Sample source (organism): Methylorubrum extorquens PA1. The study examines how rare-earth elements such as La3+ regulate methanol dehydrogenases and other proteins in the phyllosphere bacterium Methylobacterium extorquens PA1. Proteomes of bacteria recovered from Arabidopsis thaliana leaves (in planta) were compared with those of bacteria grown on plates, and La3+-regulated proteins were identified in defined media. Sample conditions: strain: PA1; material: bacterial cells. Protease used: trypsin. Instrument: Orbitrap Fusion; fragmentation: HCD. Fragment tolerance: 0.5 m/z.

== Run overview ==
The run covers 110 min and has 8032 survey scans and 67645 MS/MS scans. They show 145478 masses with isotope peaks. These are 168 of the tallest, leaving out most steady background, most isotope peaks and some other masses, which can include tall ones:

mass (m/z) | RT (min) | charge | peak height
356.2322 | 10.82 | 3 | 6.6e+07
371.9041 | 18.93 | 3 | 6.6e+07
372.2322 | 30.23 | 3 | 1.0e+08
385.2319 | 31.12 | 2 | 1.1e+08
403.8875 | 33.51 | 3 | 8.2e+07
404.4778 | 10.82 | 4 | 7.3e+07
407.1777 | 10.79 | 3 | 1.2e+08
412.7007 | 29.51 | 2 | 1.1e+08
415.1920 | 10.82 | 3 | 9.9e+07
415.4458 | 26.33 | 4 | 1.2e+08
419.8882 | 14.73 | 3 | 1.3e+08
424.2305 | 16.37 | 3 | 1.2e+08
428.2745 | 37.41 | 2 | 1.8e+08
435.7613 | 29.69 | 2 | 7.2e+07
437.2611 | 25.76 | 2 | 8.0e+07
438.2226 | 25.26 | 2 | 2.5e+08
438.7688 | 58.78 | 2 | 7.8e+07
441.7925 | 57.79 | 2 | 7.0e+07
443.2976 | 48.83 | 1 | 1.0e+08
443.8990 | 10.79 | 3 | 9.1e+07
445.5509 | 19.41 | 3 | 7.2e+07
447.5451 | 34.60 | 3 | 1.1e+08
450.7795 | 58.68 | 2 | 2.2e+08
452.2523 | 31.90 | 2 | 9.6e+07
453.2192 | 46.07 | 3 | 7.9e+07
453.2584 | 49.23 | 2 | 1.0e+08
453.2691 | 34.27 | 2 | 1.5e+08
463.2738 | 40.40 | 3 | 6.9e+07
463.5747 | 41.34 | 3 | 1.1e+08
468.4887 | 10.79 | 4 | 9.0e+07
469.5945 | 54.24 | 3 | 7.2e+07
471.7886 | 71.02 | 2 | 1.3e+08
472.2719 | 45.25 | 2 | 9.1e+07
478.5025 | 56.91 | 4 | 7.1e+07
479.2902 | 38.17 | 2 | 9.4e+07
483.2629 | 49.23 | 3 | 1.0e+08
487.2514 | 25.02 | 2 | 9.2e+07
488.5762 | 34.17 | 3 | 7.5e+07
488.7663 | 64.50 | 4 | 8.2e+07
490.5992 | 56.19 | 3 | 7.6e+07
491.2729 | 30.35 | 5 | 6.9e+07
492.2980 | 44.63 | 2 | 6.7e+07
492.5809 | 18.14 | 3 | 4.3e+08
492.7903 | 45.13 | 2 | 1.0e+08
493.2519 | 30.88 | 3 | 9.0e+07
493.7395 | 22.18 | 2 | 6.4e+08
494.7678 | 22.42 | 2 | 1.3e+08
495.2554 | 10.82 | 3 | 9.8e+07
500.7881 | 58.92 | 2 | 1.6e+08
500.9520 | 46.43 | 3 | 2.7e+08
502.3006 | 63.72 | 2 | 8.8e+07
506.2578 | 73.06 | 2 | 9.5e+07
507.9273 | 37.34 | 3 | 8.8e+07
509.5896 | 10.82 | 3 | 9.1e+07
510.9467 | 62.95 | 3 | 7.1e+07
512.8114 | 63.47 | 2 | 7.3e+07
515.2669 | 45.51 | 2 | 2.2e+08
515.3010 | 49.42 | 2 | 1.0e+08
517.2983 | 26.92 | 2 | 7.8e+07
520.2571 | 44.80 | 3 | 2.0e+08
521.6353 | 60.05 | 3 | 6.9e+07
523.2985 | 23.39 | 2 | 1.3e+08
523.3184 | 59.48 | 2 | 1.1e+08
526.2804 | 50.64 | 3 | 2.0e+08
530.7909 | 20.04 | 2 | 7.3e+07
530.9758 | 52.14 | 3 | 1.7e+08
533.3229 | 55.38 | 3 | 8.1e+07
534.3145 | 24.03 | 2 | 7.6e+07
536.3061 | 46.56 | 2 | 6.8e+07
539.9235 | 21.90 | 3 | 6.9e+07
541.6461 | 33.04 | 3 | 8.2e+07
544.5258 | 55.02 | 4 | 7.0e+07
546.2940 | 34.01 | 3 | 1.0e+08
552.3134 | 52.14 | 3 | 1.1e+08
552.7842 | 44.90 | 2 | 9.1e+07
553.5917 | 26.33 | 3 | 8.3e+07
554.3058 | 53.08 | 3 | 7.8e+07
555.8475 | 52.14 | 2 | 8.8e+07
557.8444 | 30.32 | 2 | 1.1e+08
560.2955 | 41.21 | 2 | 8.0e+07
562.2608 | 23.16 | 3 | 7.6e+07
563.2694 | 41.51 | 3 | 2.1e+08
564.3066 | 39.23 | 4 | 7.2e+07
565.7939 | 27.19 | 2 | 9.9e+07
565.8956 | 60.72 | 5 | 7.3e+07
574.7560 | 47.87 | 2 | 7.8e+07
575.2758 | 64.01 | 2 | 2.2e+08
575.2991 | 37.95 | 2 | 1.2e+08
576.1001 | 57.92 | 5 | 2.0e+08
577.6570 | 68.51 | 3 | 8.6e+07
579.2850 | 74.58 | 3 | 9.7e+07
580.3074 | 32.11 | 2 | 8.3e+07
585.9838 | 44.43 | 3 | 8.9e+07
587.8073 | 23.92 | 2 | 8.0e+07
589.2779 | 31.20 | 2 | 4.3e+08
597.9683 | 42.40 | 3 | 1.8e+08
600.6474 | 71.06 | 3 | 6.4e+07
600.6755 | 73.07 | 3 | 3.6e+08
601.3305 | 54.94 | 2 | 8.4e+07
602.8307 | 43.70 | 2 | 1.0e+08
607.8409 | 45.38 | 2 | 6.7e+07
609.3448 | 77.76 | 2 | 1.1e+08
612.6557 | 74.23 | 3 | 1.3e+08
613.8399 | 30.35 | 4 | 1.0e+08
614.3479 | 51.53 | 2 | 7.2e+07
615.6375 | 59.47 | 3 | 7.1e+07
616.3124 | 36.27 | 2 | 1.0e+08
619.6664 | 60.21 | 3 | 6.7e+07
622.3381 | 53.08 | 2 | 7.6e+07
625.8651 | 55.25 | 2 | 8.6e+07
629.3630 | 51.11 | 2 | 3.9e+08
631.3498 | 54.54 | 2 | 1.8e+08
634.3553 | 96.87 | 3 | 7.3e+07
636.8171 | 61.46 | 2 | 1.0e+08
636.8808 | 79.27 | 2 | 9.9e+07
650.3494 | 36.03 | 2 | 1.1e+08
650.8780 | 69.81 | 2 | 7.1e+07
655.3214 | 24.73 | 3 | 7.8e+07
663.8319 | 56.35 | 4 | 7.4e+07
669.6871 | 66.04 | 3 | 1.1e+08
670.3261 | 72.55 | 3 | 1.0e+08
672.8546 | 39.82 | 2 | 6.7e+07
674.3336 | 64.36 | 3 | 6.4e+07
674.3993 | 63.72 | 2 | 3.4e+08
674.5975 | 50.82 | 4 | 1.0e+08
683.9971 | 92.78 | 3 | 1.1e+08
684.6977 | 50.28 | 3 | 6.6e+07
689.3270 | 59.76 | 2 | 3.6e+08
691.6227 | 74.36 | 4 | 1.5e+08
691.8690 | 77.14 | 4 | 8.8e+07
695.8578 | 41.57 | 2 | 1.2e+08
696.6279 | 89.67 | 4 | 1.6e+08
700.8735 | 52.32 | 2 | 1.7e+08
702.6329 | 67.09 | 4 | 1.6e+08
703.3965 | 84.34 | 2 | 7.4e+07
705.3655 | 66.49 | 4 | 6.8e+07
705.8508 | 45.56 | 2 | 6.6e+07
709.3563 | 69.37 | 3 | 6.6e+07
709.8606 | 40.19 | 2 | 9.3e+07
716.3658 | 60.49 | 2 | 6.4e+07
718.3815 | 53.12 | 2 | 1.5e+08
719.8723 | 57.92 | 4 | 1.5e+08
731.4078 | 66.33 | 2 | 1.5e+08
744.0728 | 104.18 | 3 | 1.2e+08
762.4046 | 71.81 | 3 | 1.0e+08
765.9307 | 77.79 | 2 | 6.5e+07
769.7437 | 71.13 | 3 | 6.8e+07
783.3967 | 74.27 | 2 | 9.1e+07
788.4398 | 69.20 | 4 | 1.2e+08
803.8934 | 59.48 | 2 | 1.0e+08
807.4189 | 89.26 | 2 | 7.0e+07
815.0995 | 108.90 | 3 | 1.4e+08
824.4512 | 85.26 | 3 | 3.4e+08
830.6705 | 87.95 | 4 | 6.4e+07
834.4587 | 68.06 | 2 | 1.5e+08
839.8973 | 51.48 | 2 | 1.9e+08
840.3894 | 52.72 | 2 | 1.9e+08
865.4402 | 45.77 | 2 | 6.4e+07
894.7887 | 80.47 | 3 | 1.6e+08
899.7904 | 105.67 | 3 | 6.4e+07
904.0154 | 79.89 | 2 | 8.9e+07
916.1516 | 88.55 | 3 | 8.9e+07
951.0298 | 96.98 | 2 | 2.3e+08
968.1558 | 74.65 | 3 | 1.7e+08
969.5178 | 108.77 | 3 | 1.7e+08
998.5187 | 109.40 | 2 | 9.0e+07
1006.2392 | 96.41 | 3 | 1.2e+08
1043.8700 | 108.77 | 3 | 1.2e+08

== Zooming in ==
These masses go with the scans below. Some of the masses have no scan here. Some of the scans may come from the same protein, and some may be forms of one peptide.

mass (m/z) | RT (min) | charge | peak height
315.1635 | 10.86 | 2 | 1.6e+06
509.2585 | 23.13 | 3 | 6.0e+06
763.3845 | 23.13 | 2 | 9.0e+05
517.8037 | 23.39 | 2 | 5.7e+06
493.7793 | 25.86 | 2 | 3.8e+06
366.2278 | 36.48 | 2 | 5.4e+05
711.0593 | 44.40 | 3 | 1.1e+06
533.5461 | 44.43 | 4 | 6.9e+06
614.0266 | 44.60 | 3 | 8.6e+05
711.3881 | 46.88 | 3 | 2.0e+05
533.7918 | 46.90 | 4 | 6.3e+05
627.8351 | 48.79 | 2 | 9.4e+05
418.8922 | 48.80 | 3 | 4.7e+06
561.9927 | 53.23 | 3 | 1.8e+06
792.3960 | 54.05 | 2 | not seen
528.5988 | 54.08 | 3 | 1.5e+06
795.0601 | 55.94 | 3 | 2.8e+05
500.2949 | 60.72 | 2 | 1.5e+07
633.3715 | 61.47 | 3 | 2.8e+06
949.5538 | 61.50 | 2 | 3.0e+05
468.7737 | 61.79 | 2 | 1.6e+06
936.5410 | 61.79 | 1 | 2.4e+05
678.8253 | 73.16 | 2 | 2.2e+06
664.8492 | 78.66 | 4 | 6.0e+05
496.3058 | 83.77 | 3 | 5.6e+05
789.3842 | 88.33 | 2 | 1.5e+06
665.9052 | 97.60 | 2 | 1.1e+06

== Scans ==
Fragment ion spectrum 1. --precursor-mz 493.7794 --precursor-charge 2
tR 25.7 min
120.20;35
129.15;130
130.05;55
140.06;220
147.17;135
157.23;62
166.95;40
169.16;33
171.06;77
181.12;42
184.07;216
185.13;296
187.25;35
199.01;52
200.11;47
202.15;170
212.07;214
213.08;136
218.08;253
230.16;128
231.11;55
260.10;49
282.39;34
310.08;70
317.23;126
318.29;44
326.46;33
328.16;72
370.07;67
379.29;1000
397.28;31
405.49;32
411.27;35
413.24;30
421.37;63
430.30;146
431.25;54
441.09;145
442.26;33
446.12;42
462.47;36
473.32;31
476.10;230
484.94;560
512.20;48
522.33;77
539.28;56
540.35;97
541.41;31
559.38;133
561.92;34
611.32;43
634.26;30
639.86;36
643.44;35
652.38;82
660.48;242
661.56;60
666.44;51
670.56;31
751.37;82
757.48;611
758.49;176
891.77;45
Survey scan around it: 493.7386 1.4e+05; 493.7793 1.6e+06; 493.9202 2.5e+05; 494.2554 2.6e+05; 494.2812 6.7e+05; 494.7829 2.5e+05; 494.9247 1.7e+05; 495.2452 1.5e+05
Annotated peaks:
129.15,y1-H2O+
147.17,y1+
202.15,a2+
212.07,b2-H2O+
218.08,y2+
230.16,b2+
310.08,b3-NH3+
317.23,y3+
379.29,y7++
411.27,b4-NH3+
430.30,y4+
431.25,y4+ isotope
484.94,precursor-H2O++
539.28,b5-H2O+
540.35,b5-NH3+
559.38,y5+
643.44,y6-NH3+
652.38,b6-H2O+
660.48,y6+
661.56,y6+ isotope
751.37,b7-H2O+
757.48,y7+
758.49,y7+ isotope
Putative peptide: QTPTEIVAK - very strong
From: Methylmalonyl-CoA mutase, large subunit (Mchl_0334, B7KYZ8, Methylorubrum extorquens)

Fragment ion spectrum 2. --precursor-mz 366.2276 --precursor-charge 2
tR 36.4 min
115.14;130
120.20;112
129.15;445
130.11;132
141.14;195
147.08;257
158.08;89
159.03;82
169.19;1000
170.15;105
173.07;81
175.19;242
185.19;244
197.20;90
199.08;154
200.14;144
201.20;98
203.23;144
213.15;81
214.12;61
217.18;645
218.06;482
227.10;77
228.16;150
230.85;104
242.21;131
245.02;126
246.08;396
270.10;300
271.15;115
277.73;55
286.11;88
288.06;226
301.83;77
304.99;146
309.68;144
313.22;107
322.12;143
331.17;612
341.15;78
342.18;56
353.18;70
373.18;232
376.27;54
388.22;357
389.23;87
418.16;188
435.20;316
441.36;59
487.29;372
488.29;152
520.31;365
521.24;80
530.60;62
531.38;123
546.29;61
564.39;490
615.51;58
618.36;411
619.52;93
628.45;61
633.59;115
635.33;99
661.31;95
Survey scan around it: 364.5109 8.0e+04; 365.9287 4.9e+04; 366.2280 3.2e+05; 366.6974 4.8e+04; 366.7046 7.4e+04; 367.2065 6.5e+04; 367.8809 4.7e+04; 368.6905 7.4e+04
Annotated peaks:
129.15,y1-H2O+
147.08,y1+
217.18,a2+
227.10,b2-H2O+
245.02,b2+
309.68,y6++
313.22,y3-H2O+
331.17,y3+
388.22,y4+
389.23,y4+ isotope
487.29,y5+
488.29,y5+ isotope
618.36,y6+
619.52,y6+ isotope
Putative peptide: IMVGLAK - very strong
From: Methylmalonyl-CoA mutase, large subunit (Mchl_0334, B7KYZ8, Methylorubrum extorquens)

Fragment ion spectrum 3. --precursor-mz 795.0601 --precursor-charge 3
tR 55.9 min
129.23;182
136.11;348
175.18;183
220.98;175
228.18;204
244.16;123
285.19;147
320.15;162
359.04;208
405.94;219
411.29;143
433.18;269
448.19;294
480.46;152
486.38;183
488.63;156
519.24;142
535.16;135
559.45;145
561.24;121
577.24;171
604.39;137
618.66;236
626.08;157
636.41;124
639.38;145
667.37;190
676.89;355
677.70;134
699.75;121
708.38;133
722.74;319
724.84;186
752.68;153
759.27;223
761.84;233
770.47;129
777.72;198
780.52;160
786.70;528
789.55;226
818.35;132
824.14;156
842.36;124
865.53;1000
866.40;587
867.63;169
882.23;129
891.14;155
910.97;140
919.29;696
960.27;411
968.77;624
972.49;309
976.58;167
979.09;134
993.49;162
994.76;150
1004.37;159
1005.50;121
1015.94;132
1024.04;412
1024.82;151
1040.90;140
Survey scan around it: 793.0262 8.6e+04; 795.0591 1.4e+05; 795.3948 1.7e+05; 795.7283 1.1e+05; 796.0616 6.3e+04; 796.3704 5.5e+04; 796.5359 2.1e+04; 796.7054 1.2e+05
Annotated peaks:
136.11,imm. Y
175.18,y1+
220.98,b2+
320.15,b3+
411.29,y3+
448.19,b4+
639.38,y5+
676.89,y11++
761.84,y13++
818.35,y14++
865.53,y7+
866.40,y7+ isotope
919.29,y16++
968.77,y17++
993.49,y8+
Putative peptide: YGVQVNSLGLTEQ[Deamidated]QPENNVHR - moderate; else YGVQVNSLGLTEQQ[Deamidated]PENNVHR - very weak
From: Methylmalonyl-CoA mutase, large subunit (Mchl_0334, B7KYZ8, Methylorubrum extorquens)

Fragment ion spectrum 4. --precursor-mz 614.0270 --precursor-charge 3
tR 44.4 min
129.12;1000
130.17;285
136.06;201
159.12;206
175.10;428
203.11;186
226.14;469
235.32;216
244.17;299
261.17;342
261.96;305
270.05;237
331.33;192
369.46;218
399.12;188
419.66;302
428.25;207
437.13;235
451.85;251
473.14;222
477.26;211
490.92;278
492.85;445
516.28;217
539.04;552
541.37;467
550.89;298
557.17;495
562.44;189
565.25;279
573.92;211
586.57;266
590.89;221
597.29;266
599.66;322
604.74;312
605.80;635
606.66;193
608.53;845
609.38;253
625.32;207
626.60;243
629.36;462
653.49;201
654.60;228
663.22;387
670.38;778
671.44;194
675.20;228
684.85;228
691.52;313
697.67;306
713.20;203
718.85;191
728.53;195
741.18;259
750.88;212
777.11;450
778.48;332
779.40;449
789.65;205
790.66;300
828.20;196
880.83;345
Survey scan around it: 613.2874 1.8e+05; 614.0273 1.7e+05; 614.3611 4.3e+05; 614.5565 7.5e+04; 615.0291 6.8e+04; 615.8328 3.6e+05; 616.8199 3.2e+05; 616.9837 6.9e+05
Annotated peaks:
129.12,a1+ or y1-H2O+
244.17,y2-NH3+
261.17,y2+
270.05,b2+
428.25,b4+ or b8++
492.85,b9++
516.28,y5+
541.37,b5+
557.17,b10++
597.29,y6-H2O+
663.22,b12++
670.38,b6+
671.44,b6+ isotope
728.53,y7+
741.18,b14++
790.66,b15++
Putative peptide: RISAIEKGEQIVVGVNK - very strong
From: Methylmalonyl-CoA mutase, large subunit (Mchl_0334, B7KYZ8, Methylorubrum extorquens)

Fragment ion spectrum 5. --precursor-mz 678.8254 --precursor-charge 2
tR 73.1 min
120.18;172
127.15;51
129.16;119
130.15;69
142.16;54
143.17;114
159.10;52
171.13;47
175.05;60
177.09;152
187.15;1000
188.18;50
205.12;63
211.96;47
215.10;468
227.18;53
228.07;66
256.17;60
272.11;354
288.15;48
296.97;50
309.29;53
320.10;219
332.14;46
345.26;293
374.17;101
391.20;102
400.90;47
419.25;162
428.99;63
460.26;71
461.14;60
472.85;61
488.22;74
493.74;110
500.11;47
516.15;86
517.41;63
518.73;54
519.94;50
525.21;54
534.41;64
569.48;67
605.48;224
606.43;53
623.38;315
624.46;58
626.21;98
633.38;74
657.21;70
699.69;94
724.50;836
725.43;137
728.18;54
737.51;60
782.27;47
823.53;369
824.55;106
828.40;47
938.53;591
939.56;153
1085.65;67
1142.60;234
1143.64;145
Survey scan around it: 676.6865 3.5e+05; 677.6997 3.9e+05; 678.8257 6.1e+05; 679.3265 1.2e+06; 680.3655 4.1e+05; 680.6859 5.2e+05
Annotated peaks:
120.18,imm. F
175.05,y1+
187.15,a2+
215.10,b2+
272.11,b3+
288.15,y2+
345.26,y3+
391.20,a4+
419.25,b4+
460.26,y4+
516.15,b5-H2O+
623.38,y5+
624.46,y5+ isotope
633.38,b6+
724.50,y6+
725.43,y6+ isotope
823.53,y7+
824.55,y7+ isotope
938.53,y8+
939.56,y8+ isotope
1085.65,y9+
1142.60,y10+
1143.64,y10+ isotope
Putative peptide: DVGFDVTYDGIR - very strong
From: Methylmalonyl-CoA mutase, large subunit (Mchl_0334, B7KYZ8, Methylorubrum extorquens)

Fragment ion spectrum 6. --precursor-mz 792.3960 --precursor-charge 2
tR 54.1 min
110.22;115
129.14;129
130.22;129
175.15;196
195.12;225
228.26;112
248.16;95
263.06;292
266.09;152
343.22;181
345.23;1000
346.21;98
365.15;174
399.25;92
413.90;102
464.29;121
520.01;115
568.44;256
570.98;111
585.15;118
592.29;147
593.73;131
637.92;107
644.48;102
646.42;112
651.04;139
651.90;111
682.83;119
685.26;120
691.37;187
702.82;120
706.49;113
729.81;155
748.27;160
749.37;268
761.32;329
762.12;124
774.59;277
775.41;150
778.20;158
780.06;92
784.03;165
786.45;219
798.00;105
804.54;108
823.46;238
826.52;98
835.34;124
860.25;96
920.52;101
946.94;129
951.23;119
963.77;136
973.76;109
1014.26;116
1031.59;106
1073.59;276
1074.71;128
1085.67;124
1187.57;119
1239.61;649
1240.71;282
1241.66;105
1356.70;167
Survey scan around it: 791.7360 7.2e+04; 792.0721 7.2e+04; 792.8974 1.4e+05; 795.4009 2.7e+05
Compared with scan 5, this peptide measures about 227.14 Da heavier. The peaks in common include that scan's y1+, y3+, y7+ and y9+. Moved by the same mass: that scan's b4+ to 646.42 (b6+ here).
Annotated peaks:
175.15,y1+
228.26,b2+
343.22,b3+
345.23,y3+
646.42,b6+
761.32,b7+
823.46,y7+
920.52,y8-H2O+
1085.67,y9+
1239.61,b11+
1240.71,b11+ isotope
1241.66,y11+
1356.70,y12+
Putative peptide: ARDVGFDVTYDGIR - very strong
From: Methylmalonyl-CoA mutase, large subunit (Mchl_0334, B7KYZ8, Methylorubrum extorquens)

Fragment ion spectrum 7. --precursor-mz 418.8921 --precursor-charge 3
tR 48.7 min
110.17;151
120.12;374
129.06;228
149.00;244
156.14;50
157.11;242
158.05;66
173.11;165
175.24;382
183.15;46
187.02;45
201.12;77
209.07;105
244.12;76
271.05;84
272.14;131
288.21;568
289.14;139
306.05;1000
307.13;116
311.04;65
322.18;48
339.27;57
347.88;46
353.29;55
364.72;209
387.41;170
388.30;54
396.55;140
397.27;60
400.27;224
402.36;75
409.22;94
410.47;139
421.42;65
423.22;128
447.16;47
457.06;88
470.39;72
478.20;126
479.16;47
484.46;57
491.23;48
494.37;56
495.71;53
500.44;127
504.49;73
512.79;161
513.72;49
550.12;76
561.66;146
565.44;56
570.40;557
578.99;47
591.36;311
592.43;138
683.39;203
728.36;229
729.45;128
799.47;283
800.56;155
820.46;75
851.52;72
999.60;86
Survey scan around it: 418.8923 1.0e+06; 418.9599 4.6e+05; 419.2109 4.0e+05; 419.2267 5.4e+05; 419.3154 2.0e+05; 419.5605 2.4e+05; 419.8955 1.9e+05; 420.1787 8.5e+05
Annotated peaks:
110.17,imm. H
157.11,b2+
175.24,y1+
288.21,y2-H2O+
306.05,y2+
364.72,y6++
400.27,y7++
457.06,y8++
478.20,y4+
479.16,y4+ isotope
491.23,y9-H2O++
500.44,y9++
550.12,y10++
591.36,y5+
592.43,y5+ isotope
728.36,y6+
729.45,y6+ isotope
799.47,y7+
800.56,y7+ isotope
999.60,y9+
Putative peptide: VGVSIAHLGDMR - very strong
From: Methylmalonyl-CoA mutase, large subunit (Mchl_0334, B7KYZ8, Methylorubrum extorquens)

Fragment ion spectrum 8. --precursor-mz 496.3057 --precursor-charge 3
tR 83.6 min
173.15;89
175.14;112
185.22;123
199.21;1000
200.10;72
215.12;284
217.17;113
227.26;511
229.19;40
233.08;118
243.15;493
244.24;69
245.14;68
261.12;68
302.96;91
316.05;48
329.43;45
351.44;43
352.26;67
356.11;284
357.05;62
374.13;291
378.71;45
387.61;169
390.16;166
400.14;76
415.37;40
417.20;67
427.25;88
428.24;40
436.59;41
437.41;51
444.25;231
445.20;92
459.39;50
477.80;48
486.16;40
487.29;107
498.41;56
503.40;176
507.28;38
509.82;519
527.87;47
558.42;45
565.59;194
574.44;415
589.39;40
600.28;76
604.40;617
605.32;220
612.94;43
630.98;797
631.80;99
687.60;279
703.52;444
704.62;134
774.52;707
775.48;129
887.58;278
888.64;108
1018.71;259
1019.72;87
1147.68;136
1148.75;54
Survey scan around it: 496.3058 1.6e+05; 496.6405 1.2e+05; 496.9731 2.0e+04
Annotated peaks:
175.14,y1+
199.21,a2+
227.26,b2+
302.96,y5++
352.26,y6++
387.61,y7++
390.16,y3+
444.25,y8++
503.40,y4+
509.82,y9++
565.59,y10-H2O++
574.44,y10++
600.28,b5+
604.40,y5+
605.32,y5+ isotope
630.98,y11++
687.60,y12++
703.52,y6+
704.62,y6+ isotope
774.52,y7+
775.48,y7+ isotope
887.58,y8+
888.64,y8+ isotope
1018.71,y9+
1019.72,y9+ isotope
1147.68,y10+
1148.75,y10+ isotope
Putative peptide: ILIEMLAVTLSKR - very strong
From: Methylmalonyl-CoA mutase, large subunit (Mchl_0334, B7KYZ8, Methylorubrum extorquens)

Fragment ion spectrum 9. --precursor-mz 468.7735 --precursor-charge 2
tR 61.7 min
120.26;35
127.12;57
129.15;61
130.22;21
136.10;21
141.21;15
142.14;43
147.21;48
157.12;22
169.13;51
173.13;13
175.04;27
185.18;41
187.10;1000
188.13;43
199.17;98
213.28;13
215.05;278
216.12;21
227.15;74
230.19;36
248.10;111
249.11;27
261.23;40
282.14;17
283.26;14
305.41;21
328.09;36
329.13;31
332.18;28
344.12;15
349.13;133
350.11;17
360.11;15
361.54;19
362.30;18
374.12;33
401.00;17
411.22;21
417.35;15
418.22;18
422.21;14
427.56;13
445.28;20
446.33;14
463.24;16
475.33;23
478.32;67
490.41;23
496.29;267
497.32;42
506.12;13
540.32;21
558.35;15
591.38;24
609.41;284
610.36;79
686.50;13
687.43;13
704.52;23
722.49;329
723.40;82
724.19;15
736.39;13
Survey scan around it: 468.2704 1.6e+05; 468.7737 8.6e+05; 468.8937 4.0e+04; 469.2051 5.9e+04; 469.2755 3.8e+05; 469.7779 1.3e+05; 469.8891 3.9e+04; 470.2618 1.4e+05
Annotated peaks:
120.26,imm. F
129.15,y1-H2O+
147.21,y1+
187.10,a2+
215.05,b2+
230.19,y2-H2O+
248.10,y2+
328.09,b3+
332.18,y3-NH3+
349.13,y3+
350.11,y3+ isotope
478.32,y4-H2O+
496.29,y4+
497.32,y4+ isotope
591.38,y5-H2O+
609.41,y5+
610.36,y5+ isotope
704.52,y6-H2O+
722.49,y6+
723.40,y6+ isotope
Putative peptide: DVILFTTK - very strong
From: Methylmalonyl-CoA mutase, large subunit (Mchl_0334, B7KYZ8, Methylorubrum extorquens)

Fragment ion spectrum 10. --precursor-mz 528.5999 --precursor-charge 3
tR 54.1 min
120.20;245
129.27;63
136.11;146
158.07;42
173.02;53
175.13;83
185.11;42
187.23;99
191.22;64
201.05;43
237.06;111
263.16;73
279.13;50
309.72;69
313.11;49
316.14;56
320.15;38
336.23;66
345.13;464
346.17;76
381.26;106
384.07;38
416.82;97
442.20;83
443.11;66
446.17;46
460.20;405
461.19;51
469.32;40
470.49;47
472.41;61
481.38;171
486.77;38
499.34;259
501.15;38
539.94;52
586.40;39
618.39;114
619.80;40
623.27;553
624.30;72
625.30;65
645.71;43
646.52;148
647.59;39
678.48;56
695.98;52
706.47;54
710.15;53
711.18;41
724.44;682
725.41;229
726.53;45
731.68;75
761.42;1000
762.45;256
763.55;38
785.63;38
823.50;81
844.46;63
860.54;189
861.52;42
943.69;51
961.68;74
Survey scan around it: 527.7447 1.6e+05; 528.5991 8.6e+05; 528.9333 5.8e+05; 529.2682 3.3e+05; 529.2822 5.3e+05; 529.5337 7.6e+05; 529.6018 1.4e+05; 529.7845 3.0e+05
The same neutral mass as scan 6, in a different charge state and at about the same time. Shared peaks include that scan's b6+, b7+, y1+, y3+ and y7+.
Annotated peaks:
120.20,imm. F
136.11,imm. Y
175.13,y1+
345.13,y3+
381.26,b7++
442.20,b4+
460.20,y4+
461.19,y4+ isotope
481.38,b9++ or b5-H2O+
499.34,b5+
618.39,a6+
623.27,y5+
624.30,y5+ isotope
646.52,b6+
647.59,b6+ isotope
706.47,y6-H2O+
724.44,y6+
725.41,y6+ isotope
761.42,b7+
762.45,b7+ isotope
823.50,y7+
860.54,b8+
861.52,b8+ isotope
961.68,b9+
Putative peptide: ARDVGFDVTYDGIR - very strong
From: Methylmalonyl-CoA mutase, large subunit (Mchl_0334, B7KYZ8, Methylorubrum extorquens)

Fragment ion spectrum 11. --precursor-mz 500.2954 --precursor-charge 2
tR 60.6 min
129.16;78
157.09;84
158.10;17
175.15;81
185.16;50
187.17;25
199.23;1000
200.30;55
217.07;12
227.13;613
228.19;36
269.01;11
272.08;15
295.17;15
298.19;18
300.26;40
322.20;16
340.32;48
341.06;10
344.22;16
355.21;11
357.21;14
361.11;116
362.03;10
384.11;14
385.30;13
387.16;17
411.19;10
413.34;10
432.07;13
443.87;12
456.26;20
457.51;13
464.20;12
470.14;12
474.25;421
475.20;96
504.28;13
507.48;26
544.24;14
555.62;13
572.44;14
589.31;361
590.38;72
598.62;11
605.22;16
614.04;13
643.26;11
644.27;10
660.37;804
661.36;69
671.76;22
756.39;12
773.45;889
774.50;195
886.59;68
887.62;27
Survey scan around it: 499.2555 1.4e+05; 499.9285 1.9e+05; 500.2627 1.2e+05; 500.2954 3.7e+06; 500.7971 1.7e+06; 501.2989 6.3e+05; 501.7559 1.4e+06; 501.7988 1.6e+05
Annotated peaks:
157.09,y1-H2O+
175.15,y1+
199.23,a2+
227.13,b2+
340.32,b3+
361.11,y3+
362.03,y3+ isotope
456.26,y4-H2O+
474.25,y4+
475.20,y4+ isotope
589.31,y5+
590.38,y5+ isotope
660.37,y6+
661.36,y6+ isotope
773.45,y7+
774.50,y7+ isotope
886.59,y8+
887.62,y8+ isotope
Putative peptide: LLIADLGER - very strong
From: Methylmalonyl-CoA mutase, large subunit (Mchl_0334, B7KYZ8, Methylorubrum extorquens)

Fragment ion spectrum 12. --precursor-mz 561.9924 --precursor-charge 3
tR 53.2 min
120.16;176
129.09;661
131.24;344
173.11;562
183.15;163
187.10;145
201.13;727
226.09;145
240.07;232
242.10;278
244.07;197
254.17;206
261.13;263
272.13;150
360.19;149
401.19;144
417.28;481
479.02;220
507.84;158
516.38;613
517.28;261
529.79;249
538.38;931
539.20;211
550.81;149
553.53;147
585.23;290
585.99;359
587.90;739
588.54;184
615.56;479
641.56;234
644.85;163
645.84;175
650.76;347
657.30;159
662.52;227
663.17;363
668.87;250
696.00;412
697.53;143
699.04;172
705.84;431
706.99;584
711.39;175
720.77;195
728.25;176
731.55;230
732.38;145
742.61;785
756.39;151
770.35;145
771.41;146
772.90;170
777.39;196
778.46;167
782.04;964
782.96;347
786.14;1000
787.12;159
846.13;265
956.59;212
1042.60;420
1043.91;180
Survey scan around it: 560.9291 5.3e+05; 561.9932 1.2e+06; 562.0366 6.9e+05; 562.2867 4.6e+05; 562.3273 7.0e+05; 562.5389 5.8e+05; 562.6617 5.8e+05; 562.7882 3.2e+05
Compared with scan 4, this peptide measures about 156.10 Da lighter. The peaks in common include scan 4's y2+ and y5+. Moved by the same mass, divided by the ion's charge: scan 4's b10++ to 479.02 (b9++ here), b14++ to 663.17 (b13++ here).
Annotated peaks:
129.09,y1-H2O+
131.24,y2++
173.11,a2+
183.15,b2-H2O+
201.13,b2+
254.17,b3-H2O+
261.13,y2+
272.13,b3+
360.19,y3+
417.28,y4+
479.02,b9++
516.38,y5+
517.28,y5+ isotope
585.99,y11++
615.56,y6+
641.56,y12-H2O++
650.76,y12++
663.17,b13++
706.99,y13++
742.61,y14++
786.14,y15++
956.59,b9+
1042.60,y10+
Putative peptide: ISAIEKGEQIVVGVNK - very strong
From: Methylmalonyl-CoA mutase, large subunit (Mchl_0334, B7KYZ8, Methylorubrum extorquens)

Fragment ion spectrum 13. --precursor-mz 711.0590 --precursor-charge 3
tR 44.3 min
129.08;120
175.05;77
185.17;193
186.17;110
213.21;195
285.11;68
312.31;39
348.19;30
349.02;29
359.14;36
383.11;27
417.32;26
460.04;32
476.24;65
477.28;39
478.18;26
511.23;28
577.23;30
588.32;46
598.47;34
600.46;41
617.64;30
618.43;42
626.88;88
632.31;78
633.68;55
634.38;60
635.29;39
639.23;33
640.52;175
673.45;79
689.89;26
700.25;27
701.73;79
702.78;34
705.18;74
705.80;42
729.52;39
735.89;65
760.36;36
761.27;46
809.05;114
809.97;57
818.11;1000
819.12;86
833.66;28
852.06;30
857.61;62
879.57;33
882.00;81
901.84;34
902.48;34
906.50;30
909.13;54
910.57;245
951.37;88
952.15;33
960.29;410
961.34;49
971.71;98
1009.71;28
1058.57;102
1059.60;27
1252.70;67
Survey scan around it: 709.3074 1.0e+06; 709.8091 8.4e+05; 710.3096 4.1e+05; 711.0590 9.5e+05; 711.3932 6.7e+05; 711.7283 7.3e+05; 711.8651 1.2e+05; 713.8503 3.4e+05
Annotated peaks:
175.05,y1+
185.17,a2+
213.21,b2+
312.31,b3+
359.14,y3+
598.47,y11++
600.46,y5+
626.88,y12++
640.52,y19+++
729.52,y6+
809.05,y16-H2O++
818.11,y16++
857.61,y8+
879.57,b9+
882.00,y17++
910.57,y18++
951.37,y19-H2O++ or y19-NH3++
960.29,y19++
971.71,y9+
1009.71,y20++
1058.57,y10+
1059.60,y10+ isotope
1252.70,y12+
Putative peptide: LVVGKPGLDGHSNGAEQIALR - very strong
From: Methylmalonyl-CoA mutase, large subunit (Mchl_0334, B7KYZ8, Methylorubrum extorquens)

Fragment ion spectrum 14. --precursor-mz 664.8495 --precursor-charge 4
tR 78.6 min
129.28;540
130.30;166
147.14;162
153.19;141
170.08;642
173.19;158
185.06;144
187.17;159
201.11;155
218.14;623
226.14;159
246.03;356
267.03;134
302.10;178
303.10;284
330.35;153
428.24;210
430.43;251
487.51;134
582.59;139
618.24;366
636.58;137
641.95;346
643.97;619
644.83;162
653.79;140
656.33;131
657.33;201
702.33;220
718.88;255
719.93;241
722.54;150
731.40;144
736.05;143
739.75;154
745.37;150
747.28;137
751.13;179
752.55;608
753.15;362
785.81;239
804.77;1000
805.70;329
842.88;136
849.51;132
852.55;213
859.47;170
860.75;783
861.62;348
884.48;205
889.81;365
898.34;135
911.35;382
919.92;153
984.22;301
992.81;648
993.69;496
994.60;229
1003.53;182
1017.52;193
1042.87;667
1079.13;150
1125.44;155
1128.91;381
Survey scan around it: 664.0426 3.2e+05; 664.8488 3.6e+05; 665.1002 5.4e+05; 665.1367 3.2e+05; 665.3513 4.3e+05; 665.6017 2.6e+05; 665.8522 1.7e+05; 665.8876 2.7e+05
Annotated peaks:
147.14,y1+
201.11,y2-NH3+
218.14,y2+
246.03,b2+
303.10,b3+
430.43,y8++
618.24,y6+
718.88,y19+++
731.40,y7+
752.55,y20+++
785.81,b14++ or y21+++
804.77,y22+++
859.47,y8+
860.75,y15++
911.35,y16++
992.81,y17++
1017.52,b10-NH3+
Putative peptide: NMGVTAVYTPKDYELDKIMVGLAK - very strong
From: Methylmalonyl-CoA mutase, large subunit (Mchl_0334, B7KYZ8, Methylorubrum extorquens)

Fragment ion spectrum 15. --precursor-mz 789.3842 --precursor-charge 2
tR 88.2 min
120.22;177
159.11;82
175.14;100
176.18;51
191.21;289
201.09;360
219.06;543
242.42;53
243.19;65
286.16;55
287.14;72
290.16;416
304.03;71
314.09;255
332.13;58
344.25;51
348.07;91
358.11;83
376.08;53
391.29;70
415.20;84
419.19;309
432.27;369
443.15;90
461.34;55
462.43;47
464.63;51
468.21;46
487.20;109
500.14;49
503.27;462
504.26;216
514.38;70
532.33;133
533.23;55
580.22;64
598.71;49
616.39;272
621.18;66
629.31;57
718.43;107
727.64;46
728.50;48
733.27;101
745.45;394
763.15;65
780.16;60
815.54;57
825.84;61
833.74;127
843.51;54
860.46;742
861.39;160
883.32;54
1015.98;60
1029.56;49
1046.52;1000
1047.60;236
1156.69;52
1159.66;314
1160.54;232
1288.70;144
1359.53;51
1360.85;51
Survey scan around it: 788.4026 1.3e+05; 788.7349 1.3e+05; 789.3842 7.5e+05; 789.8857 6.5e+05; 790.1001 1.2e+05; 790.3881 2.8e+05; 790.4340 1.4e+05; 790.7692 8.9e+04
Annotated peaks:
120.22,imm. F
159.11,imm. W
175.14,y1+
191.21,a2+
201.09,b2-H2O+
219.06,b2+
286.16,y2-H2O+
287.14,y2-NH3+
290.16,b3+
391.29,a4+
415.20,y3-NH3+
419.19,b4+
432.27,y3+
503.27,y4+
514.38,b5-H2O+
532.33,b5+
533.23,b5+ isotope
616.39,y5+
718.43,b6+
728.50,y6-NH3+
745.45,y6+
815.54,b7-H2O+
843.51,y7-NH3+
860.46,y7+
861.39,y7+ isotope
1029.56,y8-NH3+
1046.52,y8+
1047.60,y8+ isotope
1159.66,y9+
1160.54,y9+ isotope
1288.70,y10+
Putative peptide: AFAELWDEIAQER - very strong
From: Methylmalonyl-CoA mutase, large subunit (Mchl_0334, B7KYZ8, Methylorubrum extorquens)

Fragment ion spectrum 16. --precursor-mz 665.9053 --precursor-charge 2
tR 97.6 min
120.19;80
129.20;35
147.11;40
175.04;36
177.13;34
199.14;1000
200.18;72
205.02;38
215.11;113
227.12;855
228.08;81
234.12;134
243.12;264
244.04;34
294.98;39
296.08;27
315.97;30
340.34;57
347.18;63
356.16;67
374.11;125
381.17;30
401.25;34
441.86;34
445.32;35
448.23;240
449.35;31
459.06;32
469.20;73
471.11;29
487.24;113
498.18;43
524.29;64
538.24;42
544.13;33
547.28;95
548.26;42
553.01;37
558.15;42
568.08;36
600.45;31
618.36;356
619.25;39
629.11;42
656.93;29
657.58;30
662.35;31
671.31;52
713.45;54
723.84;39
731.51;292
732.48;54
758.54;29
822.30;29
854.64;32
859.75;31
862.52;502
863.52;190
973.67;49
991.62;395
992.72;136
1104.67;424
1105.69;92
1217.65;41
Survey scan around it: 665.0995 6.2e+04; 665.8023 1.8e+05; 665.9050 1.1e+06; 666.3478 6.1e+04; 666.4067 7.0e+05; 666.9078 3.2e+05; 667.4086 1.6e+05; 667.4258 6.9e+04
Relative to scan 8, the neutral mass is about 156.10 Da lighter. The peaks in common include scan 8's b2+. Moved by the same mass: scan 8's y3+ to 234.12 (y2+ here), y4+ to 347.18 (y3+ here), y5+ to 448.23 (y4+ here), y6+ to 547.28 (y5+ here), y7+ to 618.36 (y6+ here).
Annotated peaks:
147.11,y1+
199.14,a2+
227.12,b2+
234.12,y2+
340.34,b3+
347.18,y3+
448.23,y4+
449.35,y4+ isotope
469.20,b4+
487.24,y9-H2O++
547.28,y5+
548.26,y5+ isotope
618.36,y6+
619.25,y6+ isotope
656.93,precursor-H2O++
731.51,y7+
732.48,y7+ isotope
862.52,y8+
863.52,y8+ isotope
991.62,y9+
992.72,y9+ isotope
1104.67,y10+
1105.69,y10+ isotope
1217.65,y11+
Putative peptide: ILIEMLAVTLSK - very strong
From: Methylmalonyl-CoA mutase, large subunit (Mchl_0334, B7KYZ8, Methylorubrum extorquens)

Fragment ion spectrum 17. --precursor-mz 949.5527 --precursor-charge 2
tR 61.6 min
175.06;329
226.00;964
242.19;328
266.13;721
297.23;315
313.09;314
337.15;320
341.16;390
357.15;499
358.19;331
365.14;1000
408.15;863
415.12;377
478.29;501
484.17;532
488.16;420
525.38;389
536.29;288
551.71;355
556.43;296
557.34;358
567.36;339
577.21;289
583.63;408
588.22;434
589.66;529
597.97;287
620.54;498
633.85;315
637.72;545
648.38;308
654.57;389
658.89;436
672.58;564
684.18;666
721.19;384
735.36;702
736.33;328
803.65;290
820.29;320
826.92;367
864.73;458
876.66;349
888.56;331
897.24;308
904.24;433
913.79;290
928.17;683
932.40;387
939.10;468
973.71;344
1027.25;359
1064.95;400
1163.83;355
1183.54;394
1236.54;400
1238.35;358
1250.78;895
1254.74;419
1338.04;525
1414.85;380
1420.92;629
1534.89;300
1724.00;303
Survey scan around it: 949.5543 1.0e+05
Annotated peaks:
175.06,y1+
266.13,b3+
365.14,b4+
478.29,b5+
484.17,y4+
583.63,y5+
648.38,b7+
735.36,b8+
736.33,b8+ isotope
864.73,y8+
1163.83,y11+
1250.78,y12+
1414.85,b15+
1420.92,y14+
1724.00,b18+
Putative peptide: GAHVIGLSVLSGSHVPLVR - very strong
From: Methylmalonyl-CoA mutase, large subunit (Mchl_0334, B7KYZ8, Methylorubrum extorquens)

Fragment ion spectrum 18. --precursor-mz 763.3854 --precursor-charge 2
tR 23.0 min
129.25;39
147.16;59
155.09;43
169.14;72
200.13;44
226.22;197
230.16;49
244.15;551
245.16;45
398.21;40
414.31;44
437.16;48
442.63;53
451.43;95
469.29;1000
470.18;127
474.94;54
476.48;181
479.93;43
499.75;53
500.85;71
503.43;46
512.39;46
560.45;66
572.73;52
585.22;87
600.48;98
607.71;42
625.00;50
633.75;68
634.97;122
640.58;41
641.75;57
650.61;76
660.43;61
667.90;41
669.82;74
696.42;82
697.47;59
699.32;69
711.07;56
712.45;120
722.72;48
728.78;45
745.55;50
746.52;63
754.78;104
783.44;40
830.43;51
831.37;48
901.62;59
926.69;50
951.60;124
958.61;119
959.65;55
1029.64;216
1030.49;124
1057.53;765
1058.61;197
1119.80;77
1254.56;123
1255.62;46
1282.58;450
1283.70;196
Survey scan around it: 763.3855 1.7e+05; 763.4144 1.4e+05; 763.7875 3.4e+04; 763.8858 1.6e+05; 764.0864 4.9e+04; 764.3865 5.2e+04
Annotated peaks:
147.16,y1+
226.22,y2-H2O+
230.16,a3+
244.15,y2+
414.31,b4+
451.43,b9++ or y5-H2O+
469.29,y5+
470.18,y5+ isotope
600.48,b6+
634.97,y13++
696.42,y8+
830.43,b8+
958.61,b10+
959.65,b10+ isotope
1057.53,b11+
1058.61,b11+ isotope
1254.56,a14+
1282.58,b14+
1283.70,b14+ isotope
Putative peptide: AADRADTEAGVPGAPK - very strong
From: Methylmalonyl-CoA mutase, large subunit (Mchl_0334, B7KYZ8, Methylorubrum extorquens)

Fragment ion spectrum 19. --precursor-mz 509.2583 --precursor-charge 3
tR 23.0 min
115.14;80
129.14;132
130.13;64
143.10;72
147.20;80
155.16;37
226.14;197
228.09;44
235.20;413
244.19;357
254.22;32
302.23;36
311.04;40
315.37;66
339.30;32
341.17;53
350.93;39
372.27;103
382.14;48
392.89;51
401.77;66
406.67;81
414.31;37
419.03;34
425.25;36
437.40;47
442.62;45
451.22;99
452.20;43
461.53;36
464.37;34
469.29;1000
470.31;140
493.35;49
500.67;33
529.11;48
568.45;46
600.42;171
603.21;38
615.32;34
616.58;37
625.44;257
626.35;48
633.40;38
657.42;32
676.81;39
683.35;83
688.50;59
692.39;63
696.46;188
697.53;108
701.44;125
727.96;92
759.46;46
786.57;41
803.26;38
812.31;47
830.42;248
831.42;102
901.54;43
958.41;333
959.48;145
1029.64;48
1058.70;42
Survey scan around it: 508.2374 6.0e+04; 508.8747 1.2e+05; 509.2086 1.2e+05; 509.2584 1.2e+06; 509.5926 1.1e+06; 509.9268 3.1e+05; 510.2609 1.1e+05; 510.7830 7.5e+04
The same neutral mass as scan 18, in a different charge state and at about the same time. The peaks in common include that scan's b4+, b6+, b8+, b10+, y1+, y2+, y5+ and y8+.
Annotated peaks:
115.14,a2+
129.14,y1-H2O+
143.10,b2+
147.20,y1+
226.14,y2-H2O+ or y5-H2O++
235.20,y5++
244.19,y2+
315.37,y3+
372.27,y4+
406.67,b8-H2O++
414.31,b4+
451.22,b9++
469.29,y5+
470.31,y5+ isotope
568.45,y6+
600.42,b6+
625.44,y7+
626.35,y7+ isotope
683.35,b7-H2O+ or y14-H2O++
692.39,y14++
696.46,y8+
697.53,y8+ isotope
701.44,b7+
727.96,y15++
830.42,b8+
831.42,b8+ isotope
901.54,b9+
958.41,b10+
959.48,b10+ isotope
Putative peptide: AADRADTEAGVPGAPK - very strong
From: Methylmalonyl-CoA mutase, large subunit (Mchl_0334, B7KYZ8, Methylorubrum extorquens)

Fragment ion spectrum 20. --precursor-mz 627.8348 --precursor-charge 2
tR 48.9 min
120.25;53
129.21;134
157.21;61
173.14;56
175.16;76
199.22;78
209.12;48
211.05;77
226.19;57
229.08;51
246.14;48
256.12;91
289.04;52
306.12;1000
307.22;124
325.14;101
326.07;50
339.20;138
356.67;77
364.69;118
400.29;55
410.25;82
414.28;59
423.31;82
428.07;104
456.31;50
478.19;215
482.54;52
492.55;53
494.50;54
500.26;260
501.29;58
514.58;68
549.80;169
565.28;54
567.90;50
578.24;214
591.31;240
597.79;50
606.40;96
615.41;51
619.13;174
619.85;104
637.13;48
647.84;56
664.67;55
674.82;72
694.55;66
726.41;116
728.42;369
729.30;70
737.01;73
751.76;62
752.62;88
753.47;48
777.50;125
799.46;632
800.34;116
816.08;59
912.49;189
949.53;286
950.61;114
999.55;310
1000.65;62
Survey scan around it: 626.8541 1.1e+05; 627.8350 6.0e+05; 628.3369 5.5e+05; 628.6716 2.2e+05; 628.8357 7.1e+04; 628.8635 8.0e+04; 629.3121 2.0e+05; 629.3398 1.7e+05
Same neutral mass as scan 7, in a different charge state and at about the same time. Recurring here: that scan's y5+, y6+, y6++, y7+, y7++, y9+, y9++ and y10++.
Annotated peaks:
129.21,a2+
175.16,y1+
256.12,b3+
306.12,y2+
325.14,b4-H2O+
364.69,y6++
400.29,y7++
456.31,b5+
478.19,y4+
500.26,y9++
549.80,y10++
578.24,y11++
591.31,y5+
619.13,precursor-H2O++
728.42,y6+
729.30,y6+ isotope
777.50,b8+
799.46,y7+
800.34,y7+ isotope
912.49,y8+
949.53,b10+
950.61,b10+ isotope
999.55,y9+
1000.65,y9+ isotope
Putative peptide: VGVSIAHLGDMR - very strong
From: Methylmalonyl-CoA mutase, large subunit (Mchl_0334, B7KYZ8, Methylorubrum extorquens)

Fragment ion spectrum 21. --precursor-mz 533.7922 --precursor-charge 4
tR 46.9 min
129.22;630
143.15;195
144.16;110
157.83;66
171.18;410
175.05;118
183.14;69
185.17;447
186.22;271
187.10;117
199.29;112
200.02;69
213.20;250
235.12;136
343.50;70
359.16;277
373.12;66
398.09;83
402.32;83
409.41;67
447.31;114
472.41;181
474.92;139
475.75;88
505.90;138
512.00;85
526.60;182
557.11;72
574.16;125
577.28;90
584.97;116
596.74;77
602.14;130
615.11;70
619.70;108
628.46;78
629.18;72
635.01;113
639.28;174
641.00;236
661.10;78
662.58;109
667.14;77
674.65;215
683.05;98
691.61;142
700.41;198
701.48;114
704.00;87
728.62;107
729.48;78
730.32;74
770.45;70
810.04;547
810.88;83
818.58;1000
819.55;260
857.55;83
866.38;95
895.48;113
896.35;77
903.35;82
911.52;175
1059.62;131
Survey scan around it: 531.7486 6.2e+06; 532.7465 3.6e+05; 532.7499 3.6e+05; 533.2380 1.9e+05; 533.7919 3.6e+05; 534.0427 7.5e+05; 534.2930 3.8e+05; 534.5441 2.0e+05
Relative to scan 13, the neutral mass is about 0.98 Da heavier. Shared peaks include that scan's b2+, y1+, y3+, y8+, y16++ and y19+++.
Annotated peaks:
175.05,y1+
185.17,a2+
213.20,b2+
359.16,y3+
472.41,y4+
641.00,y19+++
667.14,b14++
818.58,y16++
857.55,y8+
1059.62,y10+
Putative peptide: LVVGKPGLDGHSN[Deamidated]GAEQIALR - strong
From: Methylmalonyl-CoA mutase, large subunit (Mchl_0334, B7KYZ8, Methylorubrum extorquens)

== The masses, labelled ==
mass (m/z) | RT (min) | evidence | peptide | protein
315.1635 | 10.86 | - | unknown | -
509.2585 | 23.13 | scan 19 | AADRADTEAGVPGAPK | Methylmalonyl-CoA mutase, large subunit (B7KYZ8)
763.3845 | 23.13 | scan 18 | AADRADTEAGVPGAPK | Methylmalonyl-CoA mutase, large subunit (B7KYZ8)
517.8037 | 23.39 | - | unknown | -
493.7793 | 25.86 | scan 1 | QTPTEIVAK | Methylmalonyl-CoA mutase, large subunit (B7KYZ8)
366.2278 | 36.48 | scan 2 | IMVGLAK | Methylmalonyl-CoA mutase, large subunit (B7KYZ8)
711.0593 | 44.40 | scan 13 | LVVGKPGLDGHSNGAEQIALR | Methylmalonyl-CoA mutase, large subunit (B7KYZ8)
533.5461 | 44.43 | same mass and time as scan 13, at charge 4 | LVVGKPGLDGHSNGAEQIALR | Methylmalonyl-CoA mutase, large subunit (B7KYZ8)
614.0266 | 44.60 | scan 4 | RISAIEKGEQIVVGVNK | Methylmalonyl-CoA mutase, large subunit (B7KYZ8)
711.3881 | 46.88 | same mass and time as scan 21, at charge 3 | LVVGKPGLDGHSN[Deamidated]GAEQIALR | Methylmalonyl-CoA mutase, large subunit (B7KYZ8)
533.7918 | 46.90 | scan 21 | LVVGKPGLDGHSN[Deamidated]GAEQIALR | Methylmalonyl-CoA mutase, large subunit (B7KYZ8)
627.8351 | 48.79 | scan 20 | VGVSIAHLGDMR | Methylmalonyl-CoA mutase, large subunit (B7KYZ8)
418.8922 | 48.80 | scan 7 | VGVSIAHLGDMR | Methylmalonyl-CoA mutase, large subunit (B7KYZ8)
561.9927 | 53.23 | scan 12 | ISAIEKGEQIVVGVNK | Methylmalonyl-CoA mutase, large subunit (B7KYZ8)
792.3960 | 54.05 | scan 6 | ARDVGFDVTYDGIR | Methylmalonyl-CoA mutase, large subunit (B7KYZ8)
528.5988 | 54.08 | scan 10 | ARDVGFDVTYDGIR | Methylmalonyl-CoA mutase, large subunit (B7KYZ8)
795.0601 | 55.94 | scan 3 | YGVQVNSLGLTEQ[Deamidated]QPENNVHR (site uncertain) | Methylmalonyl-CoA mutase, large subunit (B7KYZ8)
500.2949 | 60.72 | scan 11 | LLIADLGER | Methylmalonyl-CoA mutase, large subunit (B7KYZ8)
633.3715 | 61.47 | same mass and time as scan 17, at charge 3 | GAHVIGLSVLSGSHVPLVR | Methylmalonyl-CoA mutase, large subunit (B7KYZ8)
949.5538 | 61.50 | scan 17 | GAHVIGLSVLSGSHVPLVR | Methylmalonyl-CoA mutase, large subunit (B7KYZ8)
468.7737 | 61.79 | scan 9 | DVILFTTK | Methylmalonyl-CoA mutase, large subunit (B7KYZ8)
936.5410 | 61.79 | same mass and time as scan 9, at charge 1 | DVILFTTK | Methylmalonyl-CoA mutase, large subunit (B7KYZ8)
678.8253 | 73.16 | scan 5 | DVGFDVTYDGIR | Methylmalonyl-CoA mutase, large subunit (B7KYZ8)
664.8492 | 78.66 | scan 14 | NMGVTAVYTPKDYELDKIMVGLAK | Methylmalonyl-CoA mutase, large subunit (B7KYZ8)
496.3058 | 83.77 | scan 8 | ILIEMLAVTLSKR | Methylmalonyl-CoA mutase, large subunit (B7KYZ8)
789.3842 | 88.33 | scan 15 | AFAELWDEIAQER | Methylmalonyl-CoA mutase, large subunit (B7KYZ8)
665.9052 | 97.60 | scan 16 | ILIEMLAVTLSK | Methylmalonyl-CoA mutase, large subunit (B7KYZ8)

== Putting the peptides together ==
- Scans 1, 2, 3, 4, 5, 6, 7, 8, 9, 10, 11, 12, 13, 14, 15, 16, 17, 18, 19, 20 and 21: 17 peptides of Methylmalonyl-CoA mutase, large subunit (Mchl_0334, B7KYZ8, Methylorubrum extorquens). These scans cover residues 71-82, 155-162, 239-251, 264-297, 393-409, 518-526, 533-576, 581-599, 631-654 and 664-679 of its 688 residues.